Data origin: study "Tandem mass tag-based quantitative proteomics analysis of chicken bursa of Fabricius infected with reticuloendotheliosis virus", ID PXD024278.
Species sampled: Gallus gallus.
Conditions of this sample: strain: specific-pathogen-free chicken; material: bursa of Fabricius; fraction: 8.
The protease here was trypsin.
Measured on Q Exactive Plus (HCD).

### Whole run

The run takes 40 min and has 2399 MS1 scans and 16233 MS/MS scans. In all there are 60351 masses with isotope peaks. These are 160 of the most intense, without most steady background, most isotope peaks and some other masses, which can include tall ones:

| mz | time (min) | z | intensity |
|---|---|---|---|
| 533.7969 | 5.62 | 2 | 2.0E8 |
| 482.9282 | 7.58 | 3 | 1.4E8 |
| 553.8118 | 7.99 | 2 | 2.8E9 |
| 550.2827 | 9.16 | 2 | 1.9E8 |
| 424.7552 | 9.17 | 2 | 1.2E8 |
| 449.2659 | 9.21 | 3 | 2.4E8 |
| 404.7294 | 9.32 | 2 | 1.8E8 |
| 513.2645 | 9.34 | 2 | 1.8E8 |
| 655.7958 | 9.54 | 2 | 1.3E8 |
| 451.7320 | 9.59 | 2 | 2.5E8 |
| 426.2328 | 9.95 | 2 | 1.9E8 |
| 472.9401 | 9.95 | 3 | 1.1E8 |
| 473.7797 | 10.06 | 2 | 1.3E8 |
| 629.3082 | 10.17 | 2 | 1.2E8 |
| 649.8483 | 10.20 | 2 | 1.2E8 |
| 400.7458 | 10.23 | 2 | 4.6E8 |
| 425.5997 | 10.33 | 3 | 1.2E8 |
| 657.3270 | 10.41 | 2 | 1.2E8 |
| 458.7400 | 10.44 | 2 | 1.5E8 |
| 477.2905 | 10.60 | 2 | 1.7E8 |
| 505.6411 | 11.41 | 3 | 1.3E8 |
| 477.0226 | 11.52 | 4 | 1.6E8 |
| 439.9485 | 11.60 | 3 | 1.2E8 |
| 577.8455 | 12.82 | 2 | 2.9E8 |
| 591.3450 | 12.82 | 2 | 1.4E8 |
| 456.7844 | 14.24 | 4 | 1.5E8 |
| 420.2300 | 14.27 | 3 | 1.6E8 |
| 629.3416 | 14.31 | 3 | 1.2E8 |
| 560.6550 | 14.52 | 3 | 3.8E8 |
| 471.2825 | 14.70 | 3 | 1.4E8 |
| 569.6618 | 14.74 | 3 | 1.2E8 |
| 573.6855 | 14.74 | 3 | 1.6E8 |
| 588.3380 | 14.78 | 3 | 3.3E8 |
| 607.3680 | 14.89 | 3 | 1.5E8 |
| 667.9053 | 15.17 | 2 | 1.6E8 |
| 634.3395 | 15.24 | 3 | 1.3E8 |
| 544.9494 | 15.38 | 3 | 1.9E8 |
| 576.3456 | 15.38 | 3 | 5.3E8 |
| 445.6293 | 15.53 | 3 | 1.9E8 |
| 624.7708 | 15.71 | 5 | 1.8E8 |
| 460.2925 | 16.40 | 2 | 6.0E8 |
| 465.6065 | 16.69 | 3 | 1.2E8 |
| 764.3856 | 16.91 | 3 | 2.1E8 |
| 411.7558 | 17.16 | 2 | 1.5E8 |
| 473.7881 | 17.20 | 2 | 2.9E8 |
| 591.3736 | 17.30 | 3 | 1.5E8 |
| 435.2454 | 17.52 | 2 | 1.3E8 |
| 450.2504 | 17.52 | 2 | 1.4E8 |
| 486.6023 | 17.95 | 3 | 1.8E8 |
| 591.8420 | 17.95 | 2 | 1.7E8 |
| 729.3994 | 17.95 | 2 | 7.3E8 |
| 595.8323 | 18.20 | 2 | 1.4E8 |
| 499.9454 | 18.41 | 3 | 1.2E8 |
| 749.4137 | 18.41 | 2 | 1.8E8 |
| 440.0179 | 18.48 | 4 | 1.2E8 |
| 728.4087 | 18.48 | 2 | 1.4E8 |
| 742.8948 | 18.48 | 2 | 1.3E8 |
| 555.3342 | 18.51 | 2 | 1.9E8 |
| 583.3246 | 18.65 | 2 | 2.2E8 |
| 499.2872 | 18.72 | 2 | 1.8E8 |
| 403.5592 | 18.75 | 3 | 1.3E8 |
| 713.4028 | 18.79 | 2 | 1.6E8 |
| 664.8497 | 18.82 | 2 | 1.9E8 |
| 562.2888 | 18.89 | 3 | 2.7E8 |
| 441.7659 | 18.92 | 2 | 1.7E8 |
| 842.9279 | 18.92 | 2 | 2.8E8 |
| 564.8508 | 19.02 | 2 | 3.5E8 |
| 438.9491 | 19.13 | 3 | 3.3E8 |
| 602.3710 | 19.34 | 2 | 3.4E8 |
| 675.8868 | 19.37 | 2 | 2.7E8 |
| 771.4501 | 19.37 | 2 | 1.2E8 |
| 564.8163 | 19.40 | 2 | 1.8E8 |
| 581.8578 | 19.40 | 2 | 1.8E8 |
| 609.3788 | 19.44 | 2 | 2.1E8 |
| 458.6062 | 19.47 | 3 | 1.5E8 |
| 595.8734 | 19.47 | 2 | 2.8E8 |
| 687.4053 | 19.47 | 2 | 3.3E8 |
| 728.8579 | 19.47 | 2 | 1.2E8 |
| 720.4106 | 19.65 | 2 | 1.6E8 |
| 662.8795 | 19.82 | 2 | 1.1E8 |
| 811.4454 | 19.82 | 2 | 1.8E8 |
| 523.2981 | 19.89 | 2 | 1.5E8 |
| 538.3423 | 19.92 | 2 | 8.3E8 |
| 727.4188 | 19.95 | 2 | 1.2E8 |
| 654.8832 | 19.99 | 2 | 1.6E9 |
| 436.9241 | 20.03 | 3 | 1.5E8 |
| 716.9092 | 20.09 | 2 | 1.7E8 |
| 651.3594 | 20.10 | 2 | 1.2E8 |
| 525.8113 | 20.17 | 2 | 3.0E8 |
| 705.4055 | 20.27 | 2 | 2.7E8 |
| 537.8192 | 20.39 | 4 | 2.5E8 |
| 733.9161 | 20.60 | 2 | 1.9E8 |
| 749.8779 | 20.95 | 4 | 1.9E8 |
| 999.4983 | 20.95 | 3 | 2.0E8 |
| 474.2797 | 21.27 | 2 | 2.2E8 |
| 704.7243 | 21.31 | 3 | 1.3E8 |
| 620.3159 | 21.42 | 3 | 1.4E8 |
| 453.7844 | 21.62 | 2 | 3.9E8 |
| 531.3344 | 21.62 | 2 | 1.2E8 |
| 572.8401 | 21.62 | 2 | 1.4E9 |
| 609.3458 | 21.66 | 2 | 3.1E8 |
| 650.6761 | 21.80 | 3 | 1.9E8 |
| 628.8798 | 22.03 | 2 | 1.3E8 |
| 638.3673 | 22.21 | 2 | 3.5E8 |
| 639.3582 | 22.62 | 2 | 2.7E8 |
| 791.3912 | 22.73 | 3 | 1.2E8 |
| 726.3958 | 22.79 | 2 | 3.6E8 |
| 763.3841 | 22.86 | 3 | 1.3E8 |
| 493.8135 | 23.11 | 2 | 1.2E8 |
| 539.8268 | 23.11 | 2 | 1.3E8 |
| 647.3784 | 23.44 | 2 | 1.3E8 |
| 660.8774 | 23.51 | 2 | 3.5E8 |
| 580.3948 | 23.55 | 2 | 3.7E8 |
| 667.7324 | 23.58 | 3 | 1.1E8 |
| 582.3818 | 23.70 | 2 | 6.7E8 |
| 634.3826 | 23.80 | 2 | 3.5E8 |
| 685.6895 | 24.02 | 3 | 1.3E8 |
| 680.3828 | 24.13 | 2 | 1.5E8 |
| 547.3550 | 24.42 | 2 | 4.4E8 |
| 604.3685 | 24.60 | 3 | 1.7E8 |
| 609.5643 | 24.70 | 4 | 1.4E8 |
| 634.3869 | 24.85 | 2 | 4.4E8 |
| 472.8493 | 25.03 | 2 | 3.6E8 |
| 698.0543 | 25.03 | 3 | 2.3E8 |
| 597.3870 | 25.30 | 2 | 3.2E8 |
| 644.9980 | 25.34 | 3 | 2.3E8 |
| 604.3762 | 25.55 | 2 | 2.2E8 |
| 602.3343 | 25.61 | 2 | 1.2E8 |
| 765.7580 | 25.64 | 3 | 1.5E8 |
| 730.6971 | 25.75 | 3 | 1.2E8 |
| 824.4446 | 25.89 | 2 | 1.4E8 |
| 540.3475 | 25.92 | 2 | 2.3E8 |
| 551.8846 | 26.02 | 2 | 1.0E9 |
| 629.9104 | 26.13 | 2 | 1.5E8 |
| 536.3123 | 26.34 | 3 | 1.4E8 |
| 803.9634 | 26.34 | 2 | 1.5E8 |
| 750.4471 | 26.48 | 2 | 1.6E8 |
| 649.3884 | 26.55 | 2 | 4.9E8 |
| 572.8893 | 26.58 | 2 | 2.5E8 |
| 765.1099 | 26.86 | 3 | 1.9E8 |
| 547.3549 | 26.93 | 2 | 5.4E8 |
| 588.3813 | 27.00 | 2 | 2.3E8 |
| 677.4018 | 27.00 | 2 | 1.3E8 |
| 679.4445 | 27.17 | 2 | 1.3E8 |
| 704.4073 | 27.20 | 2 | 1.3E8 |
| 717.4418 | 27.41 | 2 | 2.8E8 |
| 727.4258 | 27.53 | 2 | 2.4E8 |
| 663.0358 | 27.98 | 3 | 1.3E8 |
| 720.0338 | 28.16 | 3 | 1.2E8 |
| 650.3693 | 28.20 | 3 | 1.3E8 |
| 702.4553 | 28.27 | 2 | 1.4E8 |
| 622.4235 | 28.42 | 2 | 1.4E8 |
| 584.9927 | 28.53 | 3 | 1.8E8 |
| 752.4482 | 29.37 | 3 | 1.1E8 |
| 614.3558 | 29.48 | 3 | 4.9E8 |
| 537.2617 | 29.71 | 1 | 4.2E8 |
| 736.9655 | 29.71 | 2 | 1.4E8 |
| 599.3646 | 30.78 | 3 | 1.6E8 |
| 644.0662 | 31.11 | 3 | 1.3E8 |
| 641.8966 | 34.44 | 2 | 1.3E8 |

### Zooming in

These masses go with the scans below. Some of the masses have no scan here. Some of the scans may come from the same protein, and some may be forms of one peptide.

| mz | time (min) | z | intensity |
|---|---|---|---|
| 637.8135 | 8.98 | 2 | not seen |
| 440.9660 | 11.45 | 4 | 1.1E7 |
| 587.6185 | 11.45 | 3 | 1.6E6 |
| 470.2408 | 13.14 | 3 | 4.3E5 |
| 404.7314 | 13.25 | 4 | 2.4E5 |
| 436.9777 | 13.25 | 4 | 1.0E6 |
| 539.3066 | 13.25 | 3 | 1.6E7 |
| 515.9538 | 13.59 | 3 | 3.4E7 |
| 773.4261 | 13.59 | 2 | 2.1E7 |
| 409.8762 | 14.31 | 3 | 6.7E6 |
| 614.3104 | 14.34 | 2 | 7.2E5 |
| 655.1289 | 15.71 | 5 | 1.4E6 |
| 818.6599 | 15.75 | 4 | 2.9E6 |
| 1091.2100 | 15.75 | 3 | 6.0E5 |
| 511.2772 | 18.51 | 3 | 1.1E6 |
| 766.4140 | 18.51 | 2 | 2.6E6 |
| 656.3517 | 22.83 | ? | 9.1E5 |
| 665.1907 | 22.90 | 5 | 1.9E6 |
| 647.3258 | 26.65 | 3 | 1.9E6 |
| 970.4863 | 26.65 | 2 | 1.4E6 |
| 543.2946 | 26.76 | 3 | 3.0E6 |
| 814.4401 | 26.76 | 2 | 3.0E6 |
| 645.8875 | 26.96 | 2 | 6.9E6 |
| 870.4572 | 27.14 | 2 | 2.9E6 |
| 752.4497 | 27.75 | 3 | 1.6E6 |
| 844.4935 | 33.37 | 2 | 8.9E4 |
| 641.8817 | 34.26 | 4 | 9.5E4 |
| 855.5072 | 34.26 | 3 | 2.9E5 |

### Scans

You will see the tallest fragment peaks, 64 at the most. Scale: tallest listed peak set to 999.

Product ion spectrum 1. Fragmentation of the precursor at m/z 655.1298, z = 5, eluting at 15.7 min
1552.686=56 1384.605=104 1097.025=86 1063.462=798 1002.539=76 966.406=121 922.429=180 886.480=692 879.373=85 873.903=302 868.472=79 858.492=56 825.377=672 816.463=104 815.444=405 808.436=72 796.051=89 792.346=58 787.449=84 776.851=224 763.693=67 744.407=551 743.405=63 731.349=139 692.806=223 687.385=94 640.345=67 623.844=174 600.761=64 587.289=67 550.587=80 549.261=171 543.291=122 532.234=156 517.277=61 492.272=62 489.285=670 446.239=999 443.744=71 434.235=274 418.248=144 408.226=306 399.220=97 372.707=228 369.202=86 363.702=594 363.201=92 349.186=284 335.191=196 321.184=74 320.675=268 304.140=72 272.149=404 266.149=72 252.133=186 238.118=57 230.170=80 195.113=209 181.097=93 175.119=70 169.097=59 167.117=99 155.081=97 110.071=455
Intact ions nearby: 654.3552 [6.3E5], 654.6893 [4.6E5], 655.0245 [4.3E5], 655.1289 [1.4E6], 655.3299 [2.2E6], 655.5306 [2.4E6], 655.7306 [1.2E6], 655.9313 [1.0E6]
Candidate sequences: {"[TMT6plex]-STAPTGAAPPPPGPPPPPAPSHPSSGADDSATR": "99%"}
Peaks accounted for: [(175.119, "y1"), (434.235, "y4"), (549.261, "y5"), (792.346, "y8"), (879.373, "y9"), (966.406, "y10"), (1063.462, "y11"), (532.234, "y11²⁺"), (600.761, "y12²⁺"), (1384.605, "y14"), (692.806, "y14²⁺"), (1552.686, "y16"), (776.851, "y16²⁺"), (825.377, "y17²⁺"), (550.587, "y17³⁺"), (873.903, "y18²⁺"), (922.429, "y19²⁺"), (731.349, "y23³⁺"), (763.693, "y24³⁺"), (796.051, "y25³⁺"), (418.248, "b2"), (489.285, "b3"), (687.385, "b5"), (744.407, "b6"), (815.444, "b7"), (886.480, "b8"), (868.472, "b8-H2O"), (787.449, "a7"), (155.081, "PG internal"), (167.117, "PP-CO internal"), (169.097, "AP internal"), (195.113, "PP internal"), (252.133, "PPG internal"), (266.149, "APP internal"), (349.186, "PPPG internal"), (363.201, "APPP internal"), (446.239, "PPPPG internal"), (543.291, "PPPPGP internal"), (587.289, "PPAPSH internal"), (110.071, "Imm-H"), (230.170, "whole tag")]

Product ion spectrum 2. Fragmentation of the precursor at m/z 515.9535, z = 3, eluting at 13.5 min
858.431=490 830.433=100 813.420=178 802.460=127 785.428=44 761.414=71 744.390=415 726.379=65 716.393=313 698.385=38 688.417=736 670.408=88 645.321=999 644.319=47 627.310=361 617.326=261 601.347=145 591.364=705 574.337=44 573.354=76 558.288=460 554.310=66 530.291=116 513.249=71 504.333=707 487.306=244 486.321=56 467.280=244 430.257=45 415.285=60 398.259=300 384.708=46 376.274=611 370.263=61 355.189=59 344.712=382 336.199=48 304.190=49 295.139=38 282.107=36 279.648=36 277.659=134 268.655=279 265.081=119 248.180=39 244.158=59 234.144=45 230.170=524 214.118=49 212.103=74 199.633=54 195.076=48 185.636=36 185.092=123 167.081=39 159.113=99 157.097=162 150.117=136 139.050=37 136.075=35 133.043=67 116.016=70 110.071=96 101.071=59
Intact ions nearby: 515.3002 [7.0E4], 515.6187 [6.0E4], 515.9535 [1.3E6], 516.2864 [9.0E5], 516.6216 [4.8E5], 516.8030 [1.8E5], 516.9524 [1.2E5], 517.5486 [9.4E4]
Candidate sequences: {"[TMT6plex]-PAC[Carbamidomethyl]SVNPSQK[TMT6plex]": "99%"}
Peaks accounted for: [(376.274, "y1"), (504.333, "y2"), (591.364, "y3"), (688.417, "y4"), (344.712, "y4²⁺"), (802.460, "y5"), (398.259, "b2"), (558.288, "b3"), (645.321, "b4"), (744.390, "b5"), (858.431, "b6"), (486.321, "y2-H2O"), (487.306, "y2-NH3"), (244.158, "y2-NH3²⁺"), (573.354, "y3-H2O"), (574.337, "y3-NH3"), (670.408, "y4-H2O"), (336.199, "y4-NH3²⁺"), (785.428, "y5-NH3"), (627.310, "b4-H2O"), (726.379, "b5-H2O"), (370.263, "a2"), (530.291, "a3"), (617.326, "a4"), (716.393, "a5"), (830.433, "a6"), (157.097, "PS-CO internal"), (167.081, "PS-H2O internal"), (185.092, "PS internal"), (212.103, "NP internal"), (214.118, "VN internal"), (101.071, "Imm-Q"), (133.043, "Imm-C(cam)"), (230.170, "whole tag")]

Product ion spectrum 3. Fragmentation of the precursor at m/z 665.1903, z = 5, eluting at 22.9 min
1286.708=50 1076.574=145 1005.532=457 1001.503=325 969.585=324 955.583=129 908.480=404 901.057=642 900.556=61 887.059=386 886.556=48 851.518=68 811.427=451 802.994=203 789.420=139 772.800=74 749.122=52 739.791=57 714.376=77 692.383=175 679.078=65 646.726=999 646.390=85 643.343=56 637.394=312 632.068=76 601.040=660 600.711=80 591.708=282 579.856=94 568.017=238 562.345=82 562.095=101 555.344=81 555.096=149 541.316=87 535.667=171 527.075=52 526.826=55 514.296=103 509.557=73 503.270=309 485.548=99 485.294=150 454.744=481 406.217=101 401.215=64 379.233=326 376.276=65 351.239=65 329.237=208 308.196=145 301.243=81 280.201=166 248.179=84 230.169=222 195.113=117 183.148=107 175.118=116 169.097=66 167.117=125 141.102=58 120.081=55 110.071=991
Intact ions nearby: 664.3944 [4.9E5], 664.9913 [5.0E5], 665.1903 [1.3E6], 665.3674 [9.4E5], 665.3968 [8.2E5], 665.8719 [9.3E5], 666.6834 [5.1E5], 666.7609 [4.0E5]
Candidate sequences: {"[TMT6plex]-AGK[TMT6plex]PVTRPPLEPVHPPIAPPPAEIPER picked at isotope +1": "99%"}
Peaks accounted for: [(175.118, "y1"), (401.215, "y3"), (514.296, "y4"), (643.343, "y5"), (714.376, "y6"), (811.427, "y7"), (406.217, "y7²⁺"), (908.480, "y8"), (454.744, "y8²⁺"), (1005.532, "y9"), (503.270, "y9²⁺"), (1076.574, "y10"), (1286.708, "y12"), (692.383, "y13²⁺"), (802.994, "b11²⁺"), (535.667, "b11³⁺"), (851.518, "b12²⁺"), (568.017, "b12³⁺"), (901.057, "b13²⁺"), (601.040, "b13³⁺"), (969.585, "b14²⁺"), (646.726, "b14³⁺"), (679.078, "b15³⁺"), (749.122, "b17³⁺"), (772.800, "b18³⁺"), (141.102, "AP-CO internal"), (167.117, "PP-CO internal"), (169.097, "AP internal"), (195.113, "PP internal"), (308.196, "PPL internal"), (379.233, "PPIA internal"), (110.071, "Imm-H"), (230.169, "whole tag")]

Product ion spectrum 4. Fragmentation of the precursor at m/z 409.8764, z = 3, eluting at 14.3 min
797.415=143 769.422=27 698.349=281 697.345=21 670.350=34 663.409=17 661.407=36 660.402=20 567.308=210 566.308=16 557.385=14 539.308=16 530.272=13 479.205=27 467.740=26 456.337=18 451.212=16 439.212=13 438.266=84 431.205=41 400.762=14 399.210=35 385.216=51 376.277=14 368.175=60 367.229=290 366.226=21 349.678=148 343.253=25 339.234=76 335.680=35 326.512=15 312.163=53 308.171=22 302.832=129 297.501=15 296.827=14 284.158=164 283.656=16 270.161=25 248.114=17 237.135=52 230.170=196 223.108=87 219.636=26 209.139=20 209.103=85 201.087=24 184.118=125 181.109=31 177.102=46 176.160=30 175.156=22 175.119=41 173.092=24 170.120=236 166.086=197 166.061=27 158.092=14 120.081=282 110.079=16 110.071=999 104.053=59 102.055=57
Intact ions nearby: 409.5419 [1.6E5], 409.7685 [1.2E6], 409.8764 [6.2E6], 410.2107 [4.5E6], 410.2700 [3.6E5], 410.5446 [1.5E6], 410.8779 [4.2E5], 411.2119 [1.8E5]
Candidate sequences: {"[TMT6plex]-HAEMVHAGF": "99%"}
Peaks accounted for: [(166.086, "y1"), (223.108, "y2"), (431.205, "y4"), (530.272, "y5"), (367.229, "b1"), (184.118, "b1²⁺"), (438.266, "b2"), (219.636, "b2²⁺"), (567.308, "b3"), (284.158, "b3²⁺"), (698.349, "b4"), (349.678, "b4²⁺"), (797.415, "b5"), (399.210, "b5²⁺"), (467.740, "b6²⁺"), (339.234, "a1"), (539.308, "a3"), (670.350, "a4"), (769.422, "a5"), (173.092, "AE-CO internal"), (181.109, "HA-CO internal"), (201.087, "AE internal"), (209.103, "HA internal"), (209.139, "VH-CO internal"), (237.135, "VH internal"), (308.171, "VHA internal"), (368.175, "MVH internal"), (439.212, "MVHA internal"), (102.055, "Imm-E"), (104.053, "Imm-M"), (110.071, "Imm-H"), (120.081, "Imm-F"), (230.170, "whole tag")]

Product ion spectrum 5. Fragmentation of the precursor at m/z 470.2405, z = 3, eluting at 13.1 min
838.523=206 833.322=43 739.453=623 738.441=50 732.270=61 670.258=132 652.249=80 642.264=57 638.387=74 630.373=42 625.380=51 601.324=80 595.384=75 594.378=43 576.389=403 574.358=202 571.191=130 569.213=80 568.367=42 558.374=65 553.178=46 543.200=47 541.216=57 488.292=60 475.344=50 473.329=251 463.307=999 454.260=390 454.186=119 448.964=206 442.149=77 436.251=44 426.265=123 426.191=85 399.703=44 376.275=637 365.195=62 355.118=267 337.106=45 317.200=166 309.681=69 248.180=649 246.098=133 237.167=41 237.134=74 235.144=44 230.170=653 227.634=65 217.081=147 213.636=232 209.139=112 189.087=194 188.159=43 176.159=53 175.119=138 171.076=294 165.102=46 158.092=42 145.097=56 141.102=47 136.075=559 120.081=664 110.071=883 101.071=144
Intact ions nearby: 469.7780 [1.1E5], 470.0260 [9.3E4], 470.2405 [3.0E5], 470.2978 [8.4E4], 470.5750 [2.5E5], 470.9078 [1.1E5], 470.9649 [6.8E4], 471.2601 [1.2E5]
Candidate sequences: {"TDGC[Carbamidomethyl]HVYLSK[TMT6plex]": "99%"}
Peaks accounted for: [(376.275, "y1"), (463.307, "y2"), (576.389, "y3"), (739.453, "y4"), (838.523, "y5"), (488.292, "y6²⁺"), (217.081, "b2"), (571.191, "b5"), (670.258, "b6"), (833.322, "b7"), (558.374, "y3-H2O"), (553.178, "b5-H2O"), (652.249, "b6-H2O"), (189.087, "a2"), (543.200, "a5"), (642.264, "a6"), (209.139, "HV-CO internal"), (237.134, "HV internal"), (355.118, "GC[Carbamidomethyl]H internal"), (454.186, "GC[Carbamidomethyl]HV internal"), (110.071, "Imm-H"), (136.075, "Imm-Y"), (230.170, "whole tag")]

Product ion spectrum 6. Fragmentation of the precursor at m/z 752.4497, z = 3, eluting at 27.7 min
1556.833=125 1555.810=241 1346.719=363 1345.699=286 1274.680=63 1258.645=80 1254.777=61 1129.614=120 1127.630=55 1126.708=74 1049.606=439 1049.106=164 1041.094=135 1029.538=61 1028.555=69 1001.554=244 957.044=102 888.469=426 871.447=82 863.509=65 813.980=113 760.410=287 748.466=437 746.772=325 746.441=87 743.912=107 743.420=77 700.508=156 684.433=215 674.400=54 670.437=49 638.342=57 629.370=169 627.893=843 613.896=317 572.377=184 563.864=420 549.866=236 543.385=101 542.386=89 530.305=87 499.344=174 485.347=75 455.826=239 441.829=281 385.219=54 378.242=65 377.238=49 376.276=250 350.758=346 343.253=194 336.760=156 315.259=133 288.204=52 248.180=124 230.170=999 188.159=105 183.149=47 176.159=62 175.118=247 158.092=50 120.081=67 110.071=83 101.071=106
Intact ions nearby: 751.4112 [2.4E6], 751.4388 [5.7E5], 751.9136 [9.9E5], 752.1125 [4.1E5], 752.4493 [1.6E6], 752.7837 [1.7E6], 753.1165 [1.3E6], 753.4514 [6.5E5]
Candidate sequences: {"[TMT6plex]-LK[TMT6plex]PISEQIQMVQNLR": "99%"}
Peaks accounted for: [(175.118, "y1"), (288.204, "y2"), (530.305, "y4"), (629.370, "y5"), (760.410, "y6"), (888.469, "y7"), (1001.554, "y8"), (1129.614, "y9"), (1258.645, "y10"), (1345.699, "y11"), (1555.810, "y13"), (957.044, "y14²⁺"), (343.253, "b1"), (700.508, "b2"), (350.758, "b2²⁺"), (455.826, "b4²⁺"), (499.344, "b5²⁺"), (1126.708, "b6"), (563.864, "b6²⁺"), (1254.777, "b7"), (627.893, "b7²⁺"), (684.433, "b8²⁺"), (748.466, "b9²⁺"), (813.980, "b10²⁺"), (863.509, "b11²⁺"), (1041.094, "b14²⁺"), (158.092, "y1-NH3"), (385.219, "y3-NH3"), (871.447, "y7-NH3"), (315.259, "a1"), (746.441, "precursor-H2O³⁺"), (746.772, "precursor-NH3³⁺"), (101.071, "Imm-Q"), (230.170, "whole tag")]

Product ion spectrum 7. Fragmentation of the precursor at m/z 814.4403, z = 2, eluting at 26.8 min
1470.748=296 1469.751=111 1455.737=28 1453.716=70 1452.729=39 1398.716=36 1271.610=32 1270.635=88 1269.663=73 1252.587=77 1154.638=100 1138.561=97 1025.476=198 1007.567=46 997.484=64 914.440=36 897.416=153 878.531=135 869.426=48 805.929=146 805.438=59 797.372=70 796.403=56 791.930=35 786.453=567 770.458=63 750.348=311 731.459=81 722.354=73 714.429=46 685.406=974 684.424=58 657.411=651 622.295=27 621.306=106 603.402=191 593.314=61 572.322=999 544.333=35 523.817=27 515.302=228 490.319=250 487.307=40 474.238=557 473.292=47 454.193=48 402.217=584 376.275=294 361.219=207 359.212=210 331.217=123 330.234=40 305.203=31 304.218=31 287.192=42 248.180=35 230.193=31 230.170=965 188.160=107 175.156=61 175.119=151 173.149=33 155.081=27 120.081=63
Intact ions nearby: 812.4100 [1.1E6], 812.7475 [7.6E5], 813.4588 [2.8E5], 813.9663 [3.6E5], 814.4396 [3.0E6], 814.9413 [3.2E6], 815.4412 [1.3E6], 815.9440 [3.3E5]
Candidate sequences: {"[TMT6plex]-EDFEFQLNK[TMT6plex]": "99%"}
Peaks accounted for: [(376.275, "y1"), (490.319, "y2"), (603.402, "y3"), (731.459, "y4"), (878.531, "y5"), (1007.567, "y6"), (1154.638, "y7"), (1269.663, "y8"), (359.212, "b1"), (474.238, "b2"), (621.306, "b3"), (750.348, "b4"), (897.416, "b5"), (1025.476, "b6"), (1138.561, "b7"), (473.292, "y2-NH3"), (714.429, "y4-NH3"), (331.217, "a1"), (593.314, "a3"), (722.354, "a4"), (869.426, "a5"), (997.484, "a6"), (805.438, "precursor-H2O²⁺"), (805.929, "precursor-NH3²⁺"), (120.081, "Imm-F"), (230.170, "whole tag")]

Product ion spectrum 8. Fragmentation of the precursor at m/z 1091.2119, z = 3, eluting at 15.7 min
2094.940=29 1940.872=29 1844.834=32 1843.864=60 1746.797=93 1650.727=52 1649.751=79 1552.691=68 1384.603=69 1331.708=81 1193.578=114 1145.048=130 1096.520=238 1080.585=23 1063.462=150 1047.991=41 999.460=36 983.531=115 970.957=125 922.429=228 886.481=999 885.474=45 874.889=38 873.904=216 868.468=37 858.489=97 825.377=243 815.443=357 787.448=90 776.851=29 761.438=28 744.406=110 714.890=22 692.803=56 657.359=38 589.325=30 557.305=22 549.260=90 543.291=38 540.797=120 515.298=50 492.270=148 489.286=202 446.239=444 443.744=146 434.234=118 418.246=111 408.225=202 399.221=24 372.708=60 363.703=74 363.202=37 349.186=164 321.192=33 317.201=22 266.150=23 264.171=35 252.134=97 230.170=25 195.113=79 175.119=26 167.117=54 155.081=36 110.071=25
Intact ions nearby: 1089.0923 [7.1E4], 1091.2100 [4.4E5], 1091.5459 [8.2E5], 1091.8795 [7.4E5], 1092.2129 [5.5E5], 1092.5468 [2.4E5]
The same neutral mass as scan 1, in a different charge state and at about the same time. The peaks in common include scan 1's y11, y14, y14²⁺, y16, y16²⁺, y17²⁺, y18²⁺ and y19²⁺.
Candidate sequences: {"[TMT6plex]-STAPTGAAPPPPGPPPPPAPSHPSSGADDSATR": "99%"}
Peaks accounted for: [(175.119, "y1"), (434.234, "y4"), (549.260, "y5"), (1063.462, "y11"), (1384.603, "y14"), (692.803, "y14²⁺"), (1552.691, "y16"), (776.851, "y16²⁺"), (1649.751, "y17"), (825.377, "y17²⁺"), (1746.797, "y18"), (873.904, "y18²⁺"), (1843.864, "y19"), (922.429, "y19²⁺"), (970.957, "y20²⁺"), (999.460, "y21²⁺"), (1047.991, "y22²⁺"), (1096.520, "y23²⁺"), (1145.048, "y24²⁺"), (1193.578, "y25²⁺"), (317.201, "b1"), (418.246, "b2"), (489.286, "b3"), (744.406, "b6"), (815.443, "b7"), (886.481, "b8"), (983.531, "b9"), (1080.585, "b10"), (1331.708, "b13"), (868.468, "b8-H2O"), (787.448, "a7"), (858.489, "a8"), (155.081, "PG internal"), (167.117, "PP-CO internal"), (195.113, "PP internal"), (252.134, "PPG internal"), (266.150, "APP internal"), (349.186, "PPPG internal"), (363.202, "APPP internal"), (446.239, "PPPPG internal"), (543.291, "PPPPGP internal"), (557.305, "PPPPPA internal"), (110.071, "Imm-H"), (230.170, "whole tag")]

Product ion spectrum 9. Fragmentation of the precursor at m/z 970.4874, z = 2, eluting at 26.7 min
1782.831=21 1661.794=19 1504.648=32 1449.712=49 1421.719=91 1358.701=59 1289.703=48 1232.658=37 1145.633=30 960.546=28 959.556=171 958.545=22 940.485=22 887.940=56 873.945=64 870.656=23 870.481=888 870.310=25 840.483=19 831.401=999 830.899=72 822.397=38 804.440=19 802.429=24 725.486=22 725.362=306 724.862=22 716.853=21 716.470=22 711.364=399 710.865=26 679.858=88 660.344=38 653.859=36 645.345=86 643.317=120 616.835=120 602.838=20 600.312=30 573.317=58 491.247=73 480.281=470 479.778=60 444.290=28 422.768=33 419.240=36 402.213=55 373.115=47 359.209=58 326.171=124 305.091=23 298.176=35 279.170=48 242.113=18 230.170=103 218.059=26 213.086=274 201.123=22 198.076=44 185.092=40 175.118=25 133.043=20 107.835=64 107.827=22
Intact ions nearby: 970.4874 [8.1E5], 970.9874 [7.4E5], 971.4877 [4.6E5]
Candidate sequences: {"[TMT6plex]-EK[TMT6plex]QDWSGC[Carbamidomethyl]PDIF": "99%"}
Peaks accounted for: [(279.170, "y2"), (491.247, "y4"), (359.209, "b1"), (716.470, "b2"), (959.556, "b4"), (1145.633, "b5"), (1232.658, "b6"), (616.835, "b6²⁺"), (1289.703, "b7"), (645.345, "b7²⁺"), (1449.712, "b8"), (725.362, "b8²⁺"), (1661.794, "b10"), (831.401, "b10²⁺"), (887.940, "b11²⁺"), (716.853, "b8-NH3²⁺"), (822.397, "b10-H2O²⁺"), (1421.719, "a8"), (305.091, "SGC[Carbamidomethyl] internal"), (326.171, "PDI internal"), (373.115, "C[Carbamidomethyl]PD internal"), (133.043, "Imm-C(cam)"), (230.170, "whole tag")]

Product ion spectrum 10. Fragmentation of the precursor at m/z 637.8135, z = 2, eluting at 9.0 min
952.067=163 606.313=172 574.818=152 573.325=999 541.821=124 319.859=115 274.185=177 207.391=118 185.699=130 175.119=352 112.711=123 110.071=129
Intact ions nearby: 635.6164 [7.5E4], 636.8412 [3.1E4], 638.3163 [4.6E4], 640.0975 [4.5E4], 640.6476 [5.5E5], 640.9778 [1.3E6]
Candidate sequences: not identified

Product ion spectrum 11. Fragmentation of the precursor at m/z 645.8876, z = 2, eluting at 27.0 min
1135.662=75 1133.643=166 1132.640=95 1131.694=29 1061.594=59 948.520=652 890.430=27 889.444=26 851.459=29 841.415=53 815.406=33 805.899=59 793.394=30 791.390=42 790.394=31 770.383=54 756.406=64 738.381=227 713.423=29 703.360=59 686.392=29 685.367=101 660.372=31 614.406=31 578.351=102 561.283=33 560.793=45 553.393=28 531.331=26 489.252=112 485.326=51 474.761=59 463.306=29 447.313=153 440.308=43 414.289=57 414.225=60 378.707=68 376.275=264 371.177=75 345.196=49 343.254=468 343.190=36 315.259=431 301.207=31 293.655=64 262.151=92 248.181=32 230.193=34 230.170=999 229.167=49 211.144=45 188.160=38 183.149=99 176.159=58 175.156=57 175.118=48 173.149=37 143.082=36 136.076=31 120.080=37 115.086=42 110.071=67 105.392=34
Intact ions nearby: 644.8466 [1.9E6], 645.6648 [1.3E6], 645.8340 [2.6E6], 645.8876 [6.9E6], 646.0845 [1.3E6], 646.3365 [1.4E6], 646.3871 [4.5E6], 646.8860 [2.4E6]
Candidate sequences: {"[TMT6plex]-LPIC[Carbamidomethyl]MAK[TMT6plex]": "99%"}
Peaks accounted for: [(376.275, "y1"), (447.313, "y2"), (578.351, "y3"), (738.381, "y4"), (851.459, "y5"), (948.520, "y6"), (474.761, "y6²⁺"), (343.254, "b1"), (440.308, "b2"), (553.393, "b3"), (713.423, "b4"), (315.259, "a1"), (183.149, "PI-CO internal"), (211.144, "PI internal"), (371.177, "PIC[Carbamidomethyl] internal"), (230.170, "whole tag")]

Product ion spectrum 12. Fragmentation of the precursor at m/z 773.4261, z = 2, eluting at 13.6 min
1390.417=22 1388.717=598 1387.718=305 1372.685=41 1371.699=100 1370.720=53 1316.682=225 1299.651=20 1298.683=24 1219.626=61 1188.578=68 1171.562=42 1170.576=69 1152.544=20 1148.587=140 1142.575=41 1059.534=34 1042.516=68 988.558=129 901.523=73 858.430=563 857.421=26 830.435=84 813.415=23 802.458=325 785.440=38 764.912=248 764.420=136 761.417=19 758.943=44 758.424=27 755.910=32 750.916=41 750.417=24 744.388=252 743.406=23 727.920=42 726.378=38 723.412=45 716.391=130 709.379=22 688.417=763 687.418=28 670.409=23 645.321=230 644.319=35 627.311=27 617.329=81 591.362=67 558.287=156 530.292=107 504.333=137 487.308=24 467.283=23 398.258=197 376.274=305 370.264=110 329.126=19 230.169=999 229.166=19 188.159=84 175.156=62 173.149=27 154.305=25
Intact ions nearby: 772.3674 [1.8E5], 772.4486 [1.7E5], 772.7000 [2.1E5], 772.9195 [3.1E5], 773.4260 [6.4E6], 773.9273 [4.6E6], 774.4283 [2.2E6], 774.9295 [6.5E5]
Same neutral mass as scan 2, in a different charge state and at about the same time. Shared peaks include that scan's b4, b5, b6, y1, y2, y3, y4 and y5.
Candidate sequences: {"[TMT6plex]-PAC[Carbamidomethyl]SVNPSQK[TMT6plex]": "99%"}
Peaks accounted for: [(376.274, "y1"), (504.333, "y2"), (591.362, "y3"), (688.417, "y4"), (802.458, "y5"), (901.523, "y6"), (988.558, "y7"), (1148.587, "y8"), (1219.626, "y9"), (398.258, "b2"), (558.287, "b3"), (645.321, "b4"), (744.388, "b5"), (858.430, "b6"), (1042.516, "b8"), (1170.576, "b9"), (487.308, "y2-NH3"), (670.409, "y4-H2O"), (627.311, "b4-H2O"), (726.378, "b5-H2O"), (370.264, "a2"), (530.292, "a3"), (617.329, "a4"), (716.391, "a5"), (830.435, "a6"), (1142.575, "a9"), (764.420, "precursor-H2O²⁺"), (764.912, "precursor-NH3²⁺"), (230.169, "whole tag")]

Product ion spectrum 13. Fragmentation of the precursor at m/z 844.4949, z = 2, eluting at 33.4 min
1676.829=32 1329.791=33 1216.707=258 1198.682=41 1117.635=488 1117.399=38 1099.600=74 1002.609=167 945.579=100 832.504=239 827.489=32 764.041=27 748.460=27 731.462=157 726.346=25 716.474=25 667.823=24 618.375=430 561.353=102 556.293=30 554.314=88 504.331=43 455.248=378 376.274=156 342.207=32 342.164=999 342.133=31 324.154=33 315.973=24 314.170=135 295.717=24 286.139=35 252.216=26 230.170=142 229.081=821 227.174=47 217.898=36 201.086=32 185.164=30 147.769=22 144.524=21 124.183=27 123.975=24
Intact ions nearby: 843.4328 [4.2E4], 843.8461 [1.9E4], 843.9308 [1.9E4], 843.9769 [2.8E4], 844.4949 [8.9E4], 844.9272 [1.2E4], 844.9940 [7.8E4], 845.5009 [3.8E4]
Candidate sequences: unknown

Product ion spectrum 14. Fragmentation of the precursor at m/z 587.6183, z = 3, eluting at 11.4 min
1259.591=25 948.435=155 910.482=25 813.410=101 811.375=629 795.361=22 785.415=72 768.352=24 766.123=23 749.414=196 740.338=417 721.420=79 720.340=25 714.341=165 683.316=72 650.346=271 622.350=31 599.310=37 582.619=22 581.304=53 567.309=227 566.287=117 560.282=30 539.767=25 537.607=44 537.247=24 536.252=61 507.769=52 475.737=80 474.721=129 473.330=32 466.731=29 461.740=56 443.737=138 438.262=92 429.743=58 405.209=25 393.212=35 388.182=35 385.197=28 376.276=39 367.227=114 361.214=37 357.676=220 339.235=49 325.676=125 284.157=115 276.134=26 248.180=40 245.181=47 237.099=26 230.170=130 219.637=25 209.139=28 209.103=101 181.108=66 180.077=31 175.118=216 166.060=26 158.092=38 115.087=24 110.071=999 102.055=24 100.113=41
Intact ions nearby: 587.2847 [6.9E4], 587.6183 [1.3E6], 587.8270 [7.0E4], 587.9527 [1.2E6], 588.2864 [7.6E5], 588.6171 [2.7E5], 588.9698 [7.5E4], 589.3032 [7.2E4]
Compared with scan 4, this peptide measures about 533.23 Da heavier. Recurring here: that scan's b1, b2, b2²⁺, b3 and b3²⁺.
Candidate sequences: {"[TMT6plex]-HAEM[Oxidation]VHAGFMTER": "99%"}
Peaks accounted for: [(175.118, "y1"), (405.209, "y3"), (536.252, "y4"), (683.316, "y5"), (740.338, "y6"), (811.375, "y7"), (948.435, "y8"), (474.721, "y8²⁺"), (367.227, "b1"), (438.262, "b2"), (219.637, "b2²⁺"), (567.309, "b3"), (284.157, "b3²⁺"), (714.341, "b4"), (357.676, "b4²⁺"), (813.410, "b5"), (475.737, "b6²⁺"), (539.767, "b8²⁺"), (158.092, "y1-NH3"), (388.182, "y3-NH3"), (650.346, "b4-CH4SO"), (749.414, "b5-CH4SO"), (466.731, "b6-H2O²⁺"), (720.340, "b11-H2O²⁺"), (339.235, "a1"), (785.415, "a5"), (566.287, "precursor-CH4SO³⁺"), (181.108, "HA-CO internal"), (209.103, "HA internal"), (276.134, "AGF internal"), (102.055, "Imm-E"), (110.071, "Imm-H"), (230.170, "whole tag")]

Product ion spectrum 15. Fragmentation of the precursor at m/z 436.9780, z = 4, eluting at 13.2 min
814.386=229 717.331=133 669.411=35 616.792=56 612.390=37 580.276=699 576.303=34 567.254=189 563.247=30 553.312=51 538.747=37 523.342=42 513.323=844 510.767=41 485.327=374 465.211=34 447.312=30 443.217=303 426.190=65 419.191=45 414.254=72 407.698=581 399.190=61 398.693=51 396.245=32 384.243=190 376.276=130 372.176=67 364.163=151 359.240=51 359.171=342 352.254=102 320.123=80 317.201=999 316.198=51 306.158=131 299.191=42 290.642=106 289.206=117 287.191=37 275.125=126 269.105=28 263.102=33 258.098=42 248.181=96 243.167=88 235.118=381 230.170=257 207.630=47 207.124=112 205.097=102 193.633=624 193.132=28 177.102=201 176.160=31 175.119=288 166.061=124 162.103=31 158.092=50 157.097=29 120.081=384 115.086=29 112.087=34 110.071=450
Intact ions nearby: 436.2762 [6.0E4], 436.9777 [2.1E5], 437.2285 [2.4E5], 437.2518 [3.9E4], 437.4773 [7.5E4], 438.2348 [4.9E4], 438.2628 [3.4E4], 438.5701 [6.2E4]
Candidate sequences: {"[TMT6plex]-SPVVGFDPHHHMR": "99%"}
Peaks accounted for: [(175.119, "y1"), (306.158, "y2"), (443.217, "y3"), (580.276, "y4"), (290.642, "y4²⁺"), (717.331, "y5"), (359.171, "y5²⁺"), (814.386, "y6"), (407.698, "y6²⁺"), (465.211, "y7²⁺"), (538.747, "y8²⁺"), (567.254, "y9²⁺"), (616.792, "y10²⁺"), (317.201, "b1"), (414.254, "b2"), (513.323, "b3"), (612.390, "b4"), (669.411, "b5"), (158.092, "y1-NH3"), (426.190, "y3-NH3"), (563.247, "y4-NH3"), (396.245, "b2-H2O"), (289.206, "a1"), (485.327, "a3"), (157.097, "VG internal"), (177.102, "GF-CO internal"), (205.097, "GF internal"), (207.124, "PH-CO internal"), (235.118, "PH internal"), (263.102, "FD internal"), (269.105, "HM internal"), (275.125, "HH internal"), (320.123, "GFD internal"), (372.176, "PHH internal"), (419.191, "VGFD internal"), (110.071, "Imm-H"), (112.087, "Imm-R-NH3"), (120.081, "Imm-F"), (230.170, "whole tag")]

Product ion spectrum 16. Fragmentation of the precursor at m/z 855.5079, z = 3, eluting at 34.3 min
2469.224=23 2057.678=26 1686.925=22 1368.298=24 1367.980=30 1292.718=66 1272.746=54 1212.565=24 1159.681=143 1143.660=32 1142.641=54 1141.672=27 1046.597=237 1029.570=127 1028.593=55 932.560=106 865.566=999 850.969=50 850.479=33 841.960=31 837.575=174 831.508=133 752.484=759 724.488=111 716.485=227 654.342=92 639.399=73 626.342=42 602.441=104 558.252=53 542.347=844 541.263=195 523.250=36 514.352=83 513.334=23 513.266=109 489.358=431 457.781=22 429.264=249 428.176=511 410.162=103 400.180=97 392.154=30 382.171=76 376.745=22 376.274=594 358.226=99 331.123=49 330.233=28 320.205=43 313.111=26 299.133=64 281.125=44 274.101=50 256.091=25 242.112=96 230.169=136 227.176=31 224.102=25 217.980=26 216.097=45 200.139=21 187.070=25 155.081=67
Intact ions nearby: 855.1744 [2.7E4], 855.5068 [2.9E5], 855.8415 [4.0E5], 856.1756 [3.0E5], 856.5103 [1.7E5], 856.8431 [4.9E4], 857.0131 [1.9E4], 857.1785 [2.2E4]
Candidate sequences: {"[TMT6plex]-QALPLIPGSGEIINTDNLIK[TMT6plex]": "99%"}
Peaks accounted for: [(376.274, "y1"), (489.358, "y2"), (602.441, "y3"), (716.485, "y4"), (831.508, "y5"), (932.560, "y6"), (1046.597, "y7"), (1159.681, "y8"), (850.479, "y14²⁺"), (358.226, "b1"), (429.264, "b2"), (542.347, "b3"), (639.399, "b4"), (752.484, "b5"), (865.566, "b6"), (457.781, "y6-H2O²⁺"), (1028.593, "y7-H2O"), (1029.570, "y7-NH3"), (1141.672, "y8-H2O"), (841.960, "y14-NH3²⁺"), (330.233, "a1"), (514.352, "a3"), (724.488, "a5"), (837.575, "a6"), (155.081, "PG internal"), (187.070, "GE internal"), (216.097, "NT internal"), (224.102, "PGS-H2O internal"), (227.176, "LI internal"), (242.112, "PGS internal"), (256.091, "SGE-H2O internal"), (274.101, "SGE internal"), (299.133, "PGSG internal"), (313.111, "NTD-H2O internal"), (331.123, "NTD internal"), (428.176, "PGSGE internal"), (541.263, "PGSGEI internal"), (230.169, "whole tag")]

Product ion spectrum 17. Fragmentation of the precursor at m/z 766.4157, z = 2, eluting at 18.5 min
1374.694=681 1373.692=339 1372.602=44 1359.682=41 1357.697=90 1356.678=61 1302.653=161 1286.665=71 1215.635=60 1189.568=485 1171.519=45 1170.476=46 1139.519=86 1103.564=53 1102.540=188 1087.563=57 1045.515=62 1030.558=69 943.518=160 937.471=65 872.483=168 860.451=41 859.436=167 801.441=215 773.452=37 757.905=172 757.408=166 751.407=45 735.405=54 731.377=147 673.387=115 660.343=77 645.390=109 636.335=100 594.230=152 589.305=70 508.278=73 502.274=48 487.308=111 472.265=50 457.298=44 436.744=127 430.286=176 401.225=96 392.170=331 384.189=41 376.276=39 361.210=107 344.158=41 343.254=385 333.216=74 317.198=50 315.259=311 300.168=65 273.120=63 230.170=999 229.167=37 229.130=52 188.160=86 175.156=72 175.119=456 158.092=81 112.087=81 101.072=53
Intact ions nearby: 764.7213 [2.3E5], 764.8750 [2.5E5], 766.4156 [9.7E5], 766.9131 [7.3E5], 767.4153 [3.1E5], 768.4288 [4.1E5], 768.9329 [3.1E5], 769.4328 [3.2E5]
Candidate sequences: {"[TMT6plex]-LSGWQAASGQAAR": "99%"}
Peaks accounted for: [(175.119, "y1"), (502.274, "y5"), (589.305, "y6"), (660.343, "y7"), (731.377, "y8"), (859.436, "y9"), (1045.515, "y10"), (1102.540, "y11"), (1189.568, "y12"), (343.254, "b1"), (430.286, "b2"), (487.308, "b3"), (673.387, "b4"), (801.441, "b5"), (872.483, "b6"), (943.518, "b7"), (1030.558, "b8"), (1087.563, "b9"), (1215.635, "b10"), (1286.665, "b11"), (1357.697, "b12"), (158.092, "y1-NH3"), (229.130, "y2-NH3"), (300.168, "y3-NH3"), (315.259, "a1"), (645.390, "a4"), (773.452, "a5"), (757.408, "precursor-H2O²⁺"), (757.905, "precursor-NH3²⁺"), (273.120, "SGQ internal"), (344.158, "ASGQ internal"), (101.072, "Imm-Q"), (112.087, "Imm-R-NH3"), (230.170, "whole tag")]

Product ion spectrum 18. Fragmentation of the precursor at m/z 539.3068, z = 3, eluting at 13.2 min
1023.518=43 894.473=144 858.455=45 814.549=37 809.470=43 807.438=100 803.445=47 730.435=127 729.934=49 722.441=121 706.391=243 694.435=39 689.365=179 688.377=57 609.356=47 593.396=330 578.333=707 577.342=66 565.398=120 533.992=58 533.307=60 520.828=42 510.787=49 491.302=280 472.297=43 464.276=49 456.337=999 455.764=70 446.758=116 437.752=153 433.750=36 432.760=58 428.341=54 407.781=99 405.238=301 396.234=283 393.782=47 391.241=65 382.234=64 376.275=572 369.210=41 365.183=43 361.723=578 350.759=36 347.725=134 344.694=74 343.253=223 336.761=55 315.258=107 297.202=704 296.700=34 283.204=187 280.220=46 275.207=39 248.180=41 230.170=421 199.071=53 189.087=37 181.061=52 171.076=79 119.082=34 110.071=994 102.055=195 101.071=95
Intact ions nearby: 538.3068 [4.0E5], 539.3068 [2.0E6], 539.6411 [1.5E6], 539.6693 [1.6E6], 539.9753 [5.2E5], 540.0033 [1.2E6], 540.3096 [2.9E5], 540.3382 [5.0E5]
Candidate sequences: {"[TMT6plex]-ILHESTQSDK[TMT6plex]": "99%"}
Peaks accounted for: [(376.275, "y1"), (491.302, "y2"), (578.333, "y3"), (706.391, "y4"), (807.438, "y5"), (894.473, "y6"), (1023.518, "y7"), (343.253, "b1"), (456.337, "b2"), (593.396, "b3"), (297.202, "b3²⁺"), (722.441, "b4"), (361.723, "b4²⁺"), (809.470, "b5"), (405.238, "b5²⁺"), (455.764, "b6²⁺"), (688.377, "y4-H2O"), (689.365, "y4-NH3"), (344.694, "y4-H2O²⁺"), (396.234, "b5-H2O²⁺"), (446.758, "b6-H2O²⁺"), (510.787, "b7-H2O²⁺"), (315.258, "a1"), (428.341, "a2"), (565.398, "a3"), (533.307, "precursor-H2O³⁺"), (171.076, "ST-H2O internal"), (189.087, "ST internal"), (101.071, "Imm-Q"), (102.055, "Imm-E"), (110.071, "Imm-H"), (230.170, "whole tag")]

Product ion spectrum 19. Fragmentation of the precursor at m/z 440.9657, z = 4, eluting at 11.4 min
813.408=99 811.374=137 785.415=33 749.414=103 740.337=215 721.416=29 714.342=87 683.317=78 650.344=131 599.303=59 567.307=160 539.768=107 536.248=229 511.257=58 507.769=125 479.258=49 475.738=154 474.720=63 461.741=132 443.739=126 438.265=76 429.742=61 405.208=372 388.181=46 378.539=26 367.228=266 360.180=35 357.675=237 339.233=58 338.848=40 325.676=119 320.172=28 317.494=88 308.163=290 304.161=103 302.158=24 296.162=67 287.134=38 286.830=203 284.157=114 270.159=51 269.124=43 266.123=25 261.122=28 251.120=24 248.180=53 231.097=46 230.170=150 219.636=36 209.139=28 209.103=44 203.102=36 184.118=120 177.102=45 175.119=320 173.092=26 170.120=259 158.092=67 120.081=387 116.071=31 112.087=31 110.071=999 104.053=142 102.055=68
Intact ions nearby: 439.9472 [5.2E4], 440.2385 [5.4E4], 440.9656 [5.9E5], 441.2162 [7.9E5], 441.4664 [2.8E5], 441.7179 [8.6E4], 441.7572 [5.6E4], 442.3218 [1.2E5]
The same neutral mass as scan 14, at another charge and at about the same time. The peaks in common include scan 14's b8²⁺, y1, y3, y4, y5, y6, y7 and y8²⁺.
Candidate sequences: {"[TMT6plex]-HAEM[Oxidation]VHAGFMTER": "99%"}
Peaks accounted for: [(175.119, "y1"), (304.161, "y2"), (405.208, "y3"), (536.248, "y4"), (683.317, "y5"), (740.337, "y6"), (811.374, "y7"), (474.720, "y8²⁺"), (367.228, "b1"), (184.118, "b1²⁺"), (438.265, "b2"), (219.636, "b2²⁺"), (567.307, "b3"), (284.157, "b3²⁺"), (714.342, "b4"), (357.675, "b4²⁺"), (813.408, "b5"), (475.738, "b6²⁺"), (317.494, "b6³⁺"), (511.257, "b7²⁺"), (539.768, "b8²⁺"), (360.180, "b8³⁺"), (158.092, "y1-NH3"), (287.134, "y2-NH3"), (388.181, "y3-NH3"), (650.344, "b4-CH4SO"), (749.414, "b5-CH4SO"), (339.233, "a1"), (785.415, "a5"), (203.102, "TE-CO internal"), (209.103, "HA internal"), (231.097, "TE internal"), (266.123, "HAG internal"), (102.055, "Imm-E"), (104.053, "Imm-M"), (110.071, "Imm-H"), (112.087, "Imm-R-NH3"), (120.081, "Imm-F"), (230.170, "whole tag")]

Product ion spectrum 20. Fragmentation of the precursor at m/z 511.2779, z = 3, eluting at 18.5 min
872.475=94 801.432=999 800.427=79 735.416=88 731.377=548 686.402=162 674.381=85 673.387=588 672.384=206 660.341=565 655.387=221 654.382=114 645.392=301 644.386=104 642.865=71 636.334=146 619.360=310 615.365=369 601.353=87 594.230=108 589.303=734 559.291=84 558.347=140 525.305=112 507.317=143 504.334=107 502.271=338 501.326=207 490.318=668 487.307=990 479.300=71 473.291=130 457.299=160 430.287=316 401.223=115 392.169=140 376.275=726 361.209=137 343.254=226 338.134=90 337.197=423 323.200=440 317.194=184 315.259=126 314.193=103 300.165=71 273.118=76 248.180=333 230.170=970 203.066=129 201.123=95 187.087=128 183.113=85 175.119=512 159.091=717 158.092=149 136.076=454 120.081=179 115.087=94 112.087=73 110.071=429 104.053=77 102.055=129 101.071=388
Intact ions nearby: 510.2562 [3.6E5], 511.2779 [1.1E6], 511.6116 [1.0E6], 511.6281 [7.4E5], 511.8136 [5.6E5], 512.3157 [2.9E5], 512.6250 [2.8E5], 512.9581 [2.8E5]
The same neutral mass as scan 17, in a different charge state and at about the same time. Recurring here: scan 17's b4, b5, b6, y1, y5, y6, y7 and y8.
Candidate sequences: {"[TMT6plex]-LSGWQAASGQAAR": "99%"}
Peaks accounted for: [(175.119, "y1"), (317.194, "y3"), (502.271, "y5"), (589.303, "y6"), (660.341, "y7"), (731.377, "y8"), (343.254, "b1"), (430.287, "b2"), (487.307, "b3"), (673.387, "b4"), (801.432, "b5"), (872.475, "b6"), (158.092, "y1-NH3"), (300.165, "y3-NH3"), (315.259, "a1"), (645.392, "a4"), (273.118, "SGQ internal"), (101.071, "Imm-Q"), (112.087, "Imm-R-NH3"), (159.091, "Imm-W"), (230.170, "whole tag")]

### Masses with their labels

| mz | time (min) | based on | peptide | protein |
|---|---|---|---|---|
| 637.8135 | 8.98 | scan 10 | unassigned | - |
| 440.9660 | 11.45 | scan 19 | [TMT6plex]-HAEM[Oxidation]VHAGFMTER | CAP1 |
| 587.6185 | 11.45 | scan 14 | [TMT6plex]-HAEM[Oxidation]VHAGFMTER | CAP1 |
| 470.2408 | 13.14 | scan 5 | TDGC[Carbamidomethyl]HVYLSK[TMT6plex] | CAP1 |
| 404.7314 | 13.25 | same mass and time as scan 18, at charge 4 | [TMT6plex]-ILHESTQSDK[TMT6plex] | MTHFD1L |
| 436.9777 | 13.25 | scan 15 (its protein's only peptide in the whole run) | [TMT6plex]-SPVVGFDPHHHMR | a variant or close relative of TLE3 (rests on one peptide) |
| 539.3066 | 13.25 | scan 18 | [TMT6plex]-ILHESTQSDK[TMT6plex] | MTHFD1L |
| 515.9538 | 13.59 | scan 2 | [TMT6plex]-PAC[Carbamidomethyl]SVNPSQK[TMT6plex] | CAP1 |
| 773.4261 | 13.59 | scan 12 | [TMT6plex]-PAC[Carbamidomethyl]SVNPSQK[TMT6plex] | CAP1 |
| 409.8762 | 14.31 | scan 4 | [TMT6plex]-HAEMVHAGF | CAP1 |
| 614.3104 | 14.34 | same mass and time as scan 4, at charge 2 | [TMT6plex]-HAEMVHAGF | CAP1 |
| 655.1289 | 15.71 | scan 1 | [TMT6plex]-STAPTGAAPPPPGPPPPPAPSHPSSGADDSATR | CAP1 |
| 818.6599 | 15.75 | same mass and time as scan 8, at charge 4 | [TMT6plex]-STAPTGAAPPPPGPPPPPAPSHPSSGADDSATR | CAP1 |
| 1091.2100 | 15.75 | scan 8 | [TMT6plex]-STAPTGAAPPPPGPPPPPAPSHPSSGADDSATR | CAP1 |
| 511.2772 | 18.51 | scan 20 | [TMT6plex]-LSGWQAASGQAAR | MTHFD1L |
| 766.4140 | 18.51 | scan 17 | [TMT6plex]-LSGWQAASGQAAR | MTHFD1L |
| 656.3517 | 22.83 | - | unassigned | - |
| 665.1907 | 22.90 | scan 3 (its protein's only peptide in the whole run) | [TMT6plex]-AGK[TMT6plex]PVTRPPLEPVHPPIAPPPAEIPER picked at isotope +1 | CBLL1 (rests on one peptide) |
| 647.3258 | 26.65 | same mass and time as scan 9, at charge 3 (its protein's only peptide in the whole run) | [TMT6plex]-EK[TMT6plex]QDWSGC[Carbamidomethyl]PDIF | OSBP (rests on one peptide) |
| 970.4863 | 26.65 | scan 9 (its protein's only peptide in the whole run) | [TMT6plex]-EK[TMT6plex]QDWSGC[Carbamidomethyl]PDIF | OSBP (rests on one peptide) |
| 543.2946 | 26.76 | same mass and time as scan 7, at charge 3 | [TMT6plex]-EDFEFQLNK[TMT6plex] | SAMM50 |
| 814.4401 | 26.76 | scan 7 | [TMT6plex]-EDFEFQLNK[TMT6plex] | SAMM50 |
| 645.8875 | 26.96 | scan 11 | [TMT6plex]-LPIC[Carbamidomethyl]MAK[TMT6plex] | MTHFD1L |
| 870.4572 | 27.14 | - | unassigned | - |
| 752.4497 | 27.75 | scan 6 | [TMT6plex]-LK[TMT6plex]PISEQIQMVQNLR | CAP1 |
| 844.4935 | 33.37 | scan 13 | unassigned | - |
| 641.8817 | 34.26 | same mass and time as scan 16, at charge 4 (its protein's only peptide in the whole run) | [TMT6plex]-QALPLIPGSGEIINTDNLIK[TMT6plex] | ABCD3 (rests on one peptide) |
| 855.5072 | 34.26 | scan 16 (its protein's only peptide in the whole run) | [TMT6plex]-QALPLIPGSGEIINTDNLIK[TMT6plex] | ABCD3 (rests on one peptide) |

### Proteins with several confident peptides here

- Scans 1, 2, 4, 5, 6, 8, 12, 14 and 19: 6 peptides of Adenylyl cyclase-associated protein (CAP1, A0A1D5Q032). These scans cover residues 65-77, 98-112, 215-247, 298-307 and 407-416 of its 469 residues.
- Scans 11, 17, 18 and 20: 3 peptides of Monofunctional C1-tetrahydrofolate synthase, mitochondrial (MTHFD1L, A0A8V0XSP4). These scans cover residues 28-40, 468-477 and 864-870 of its 939 residues.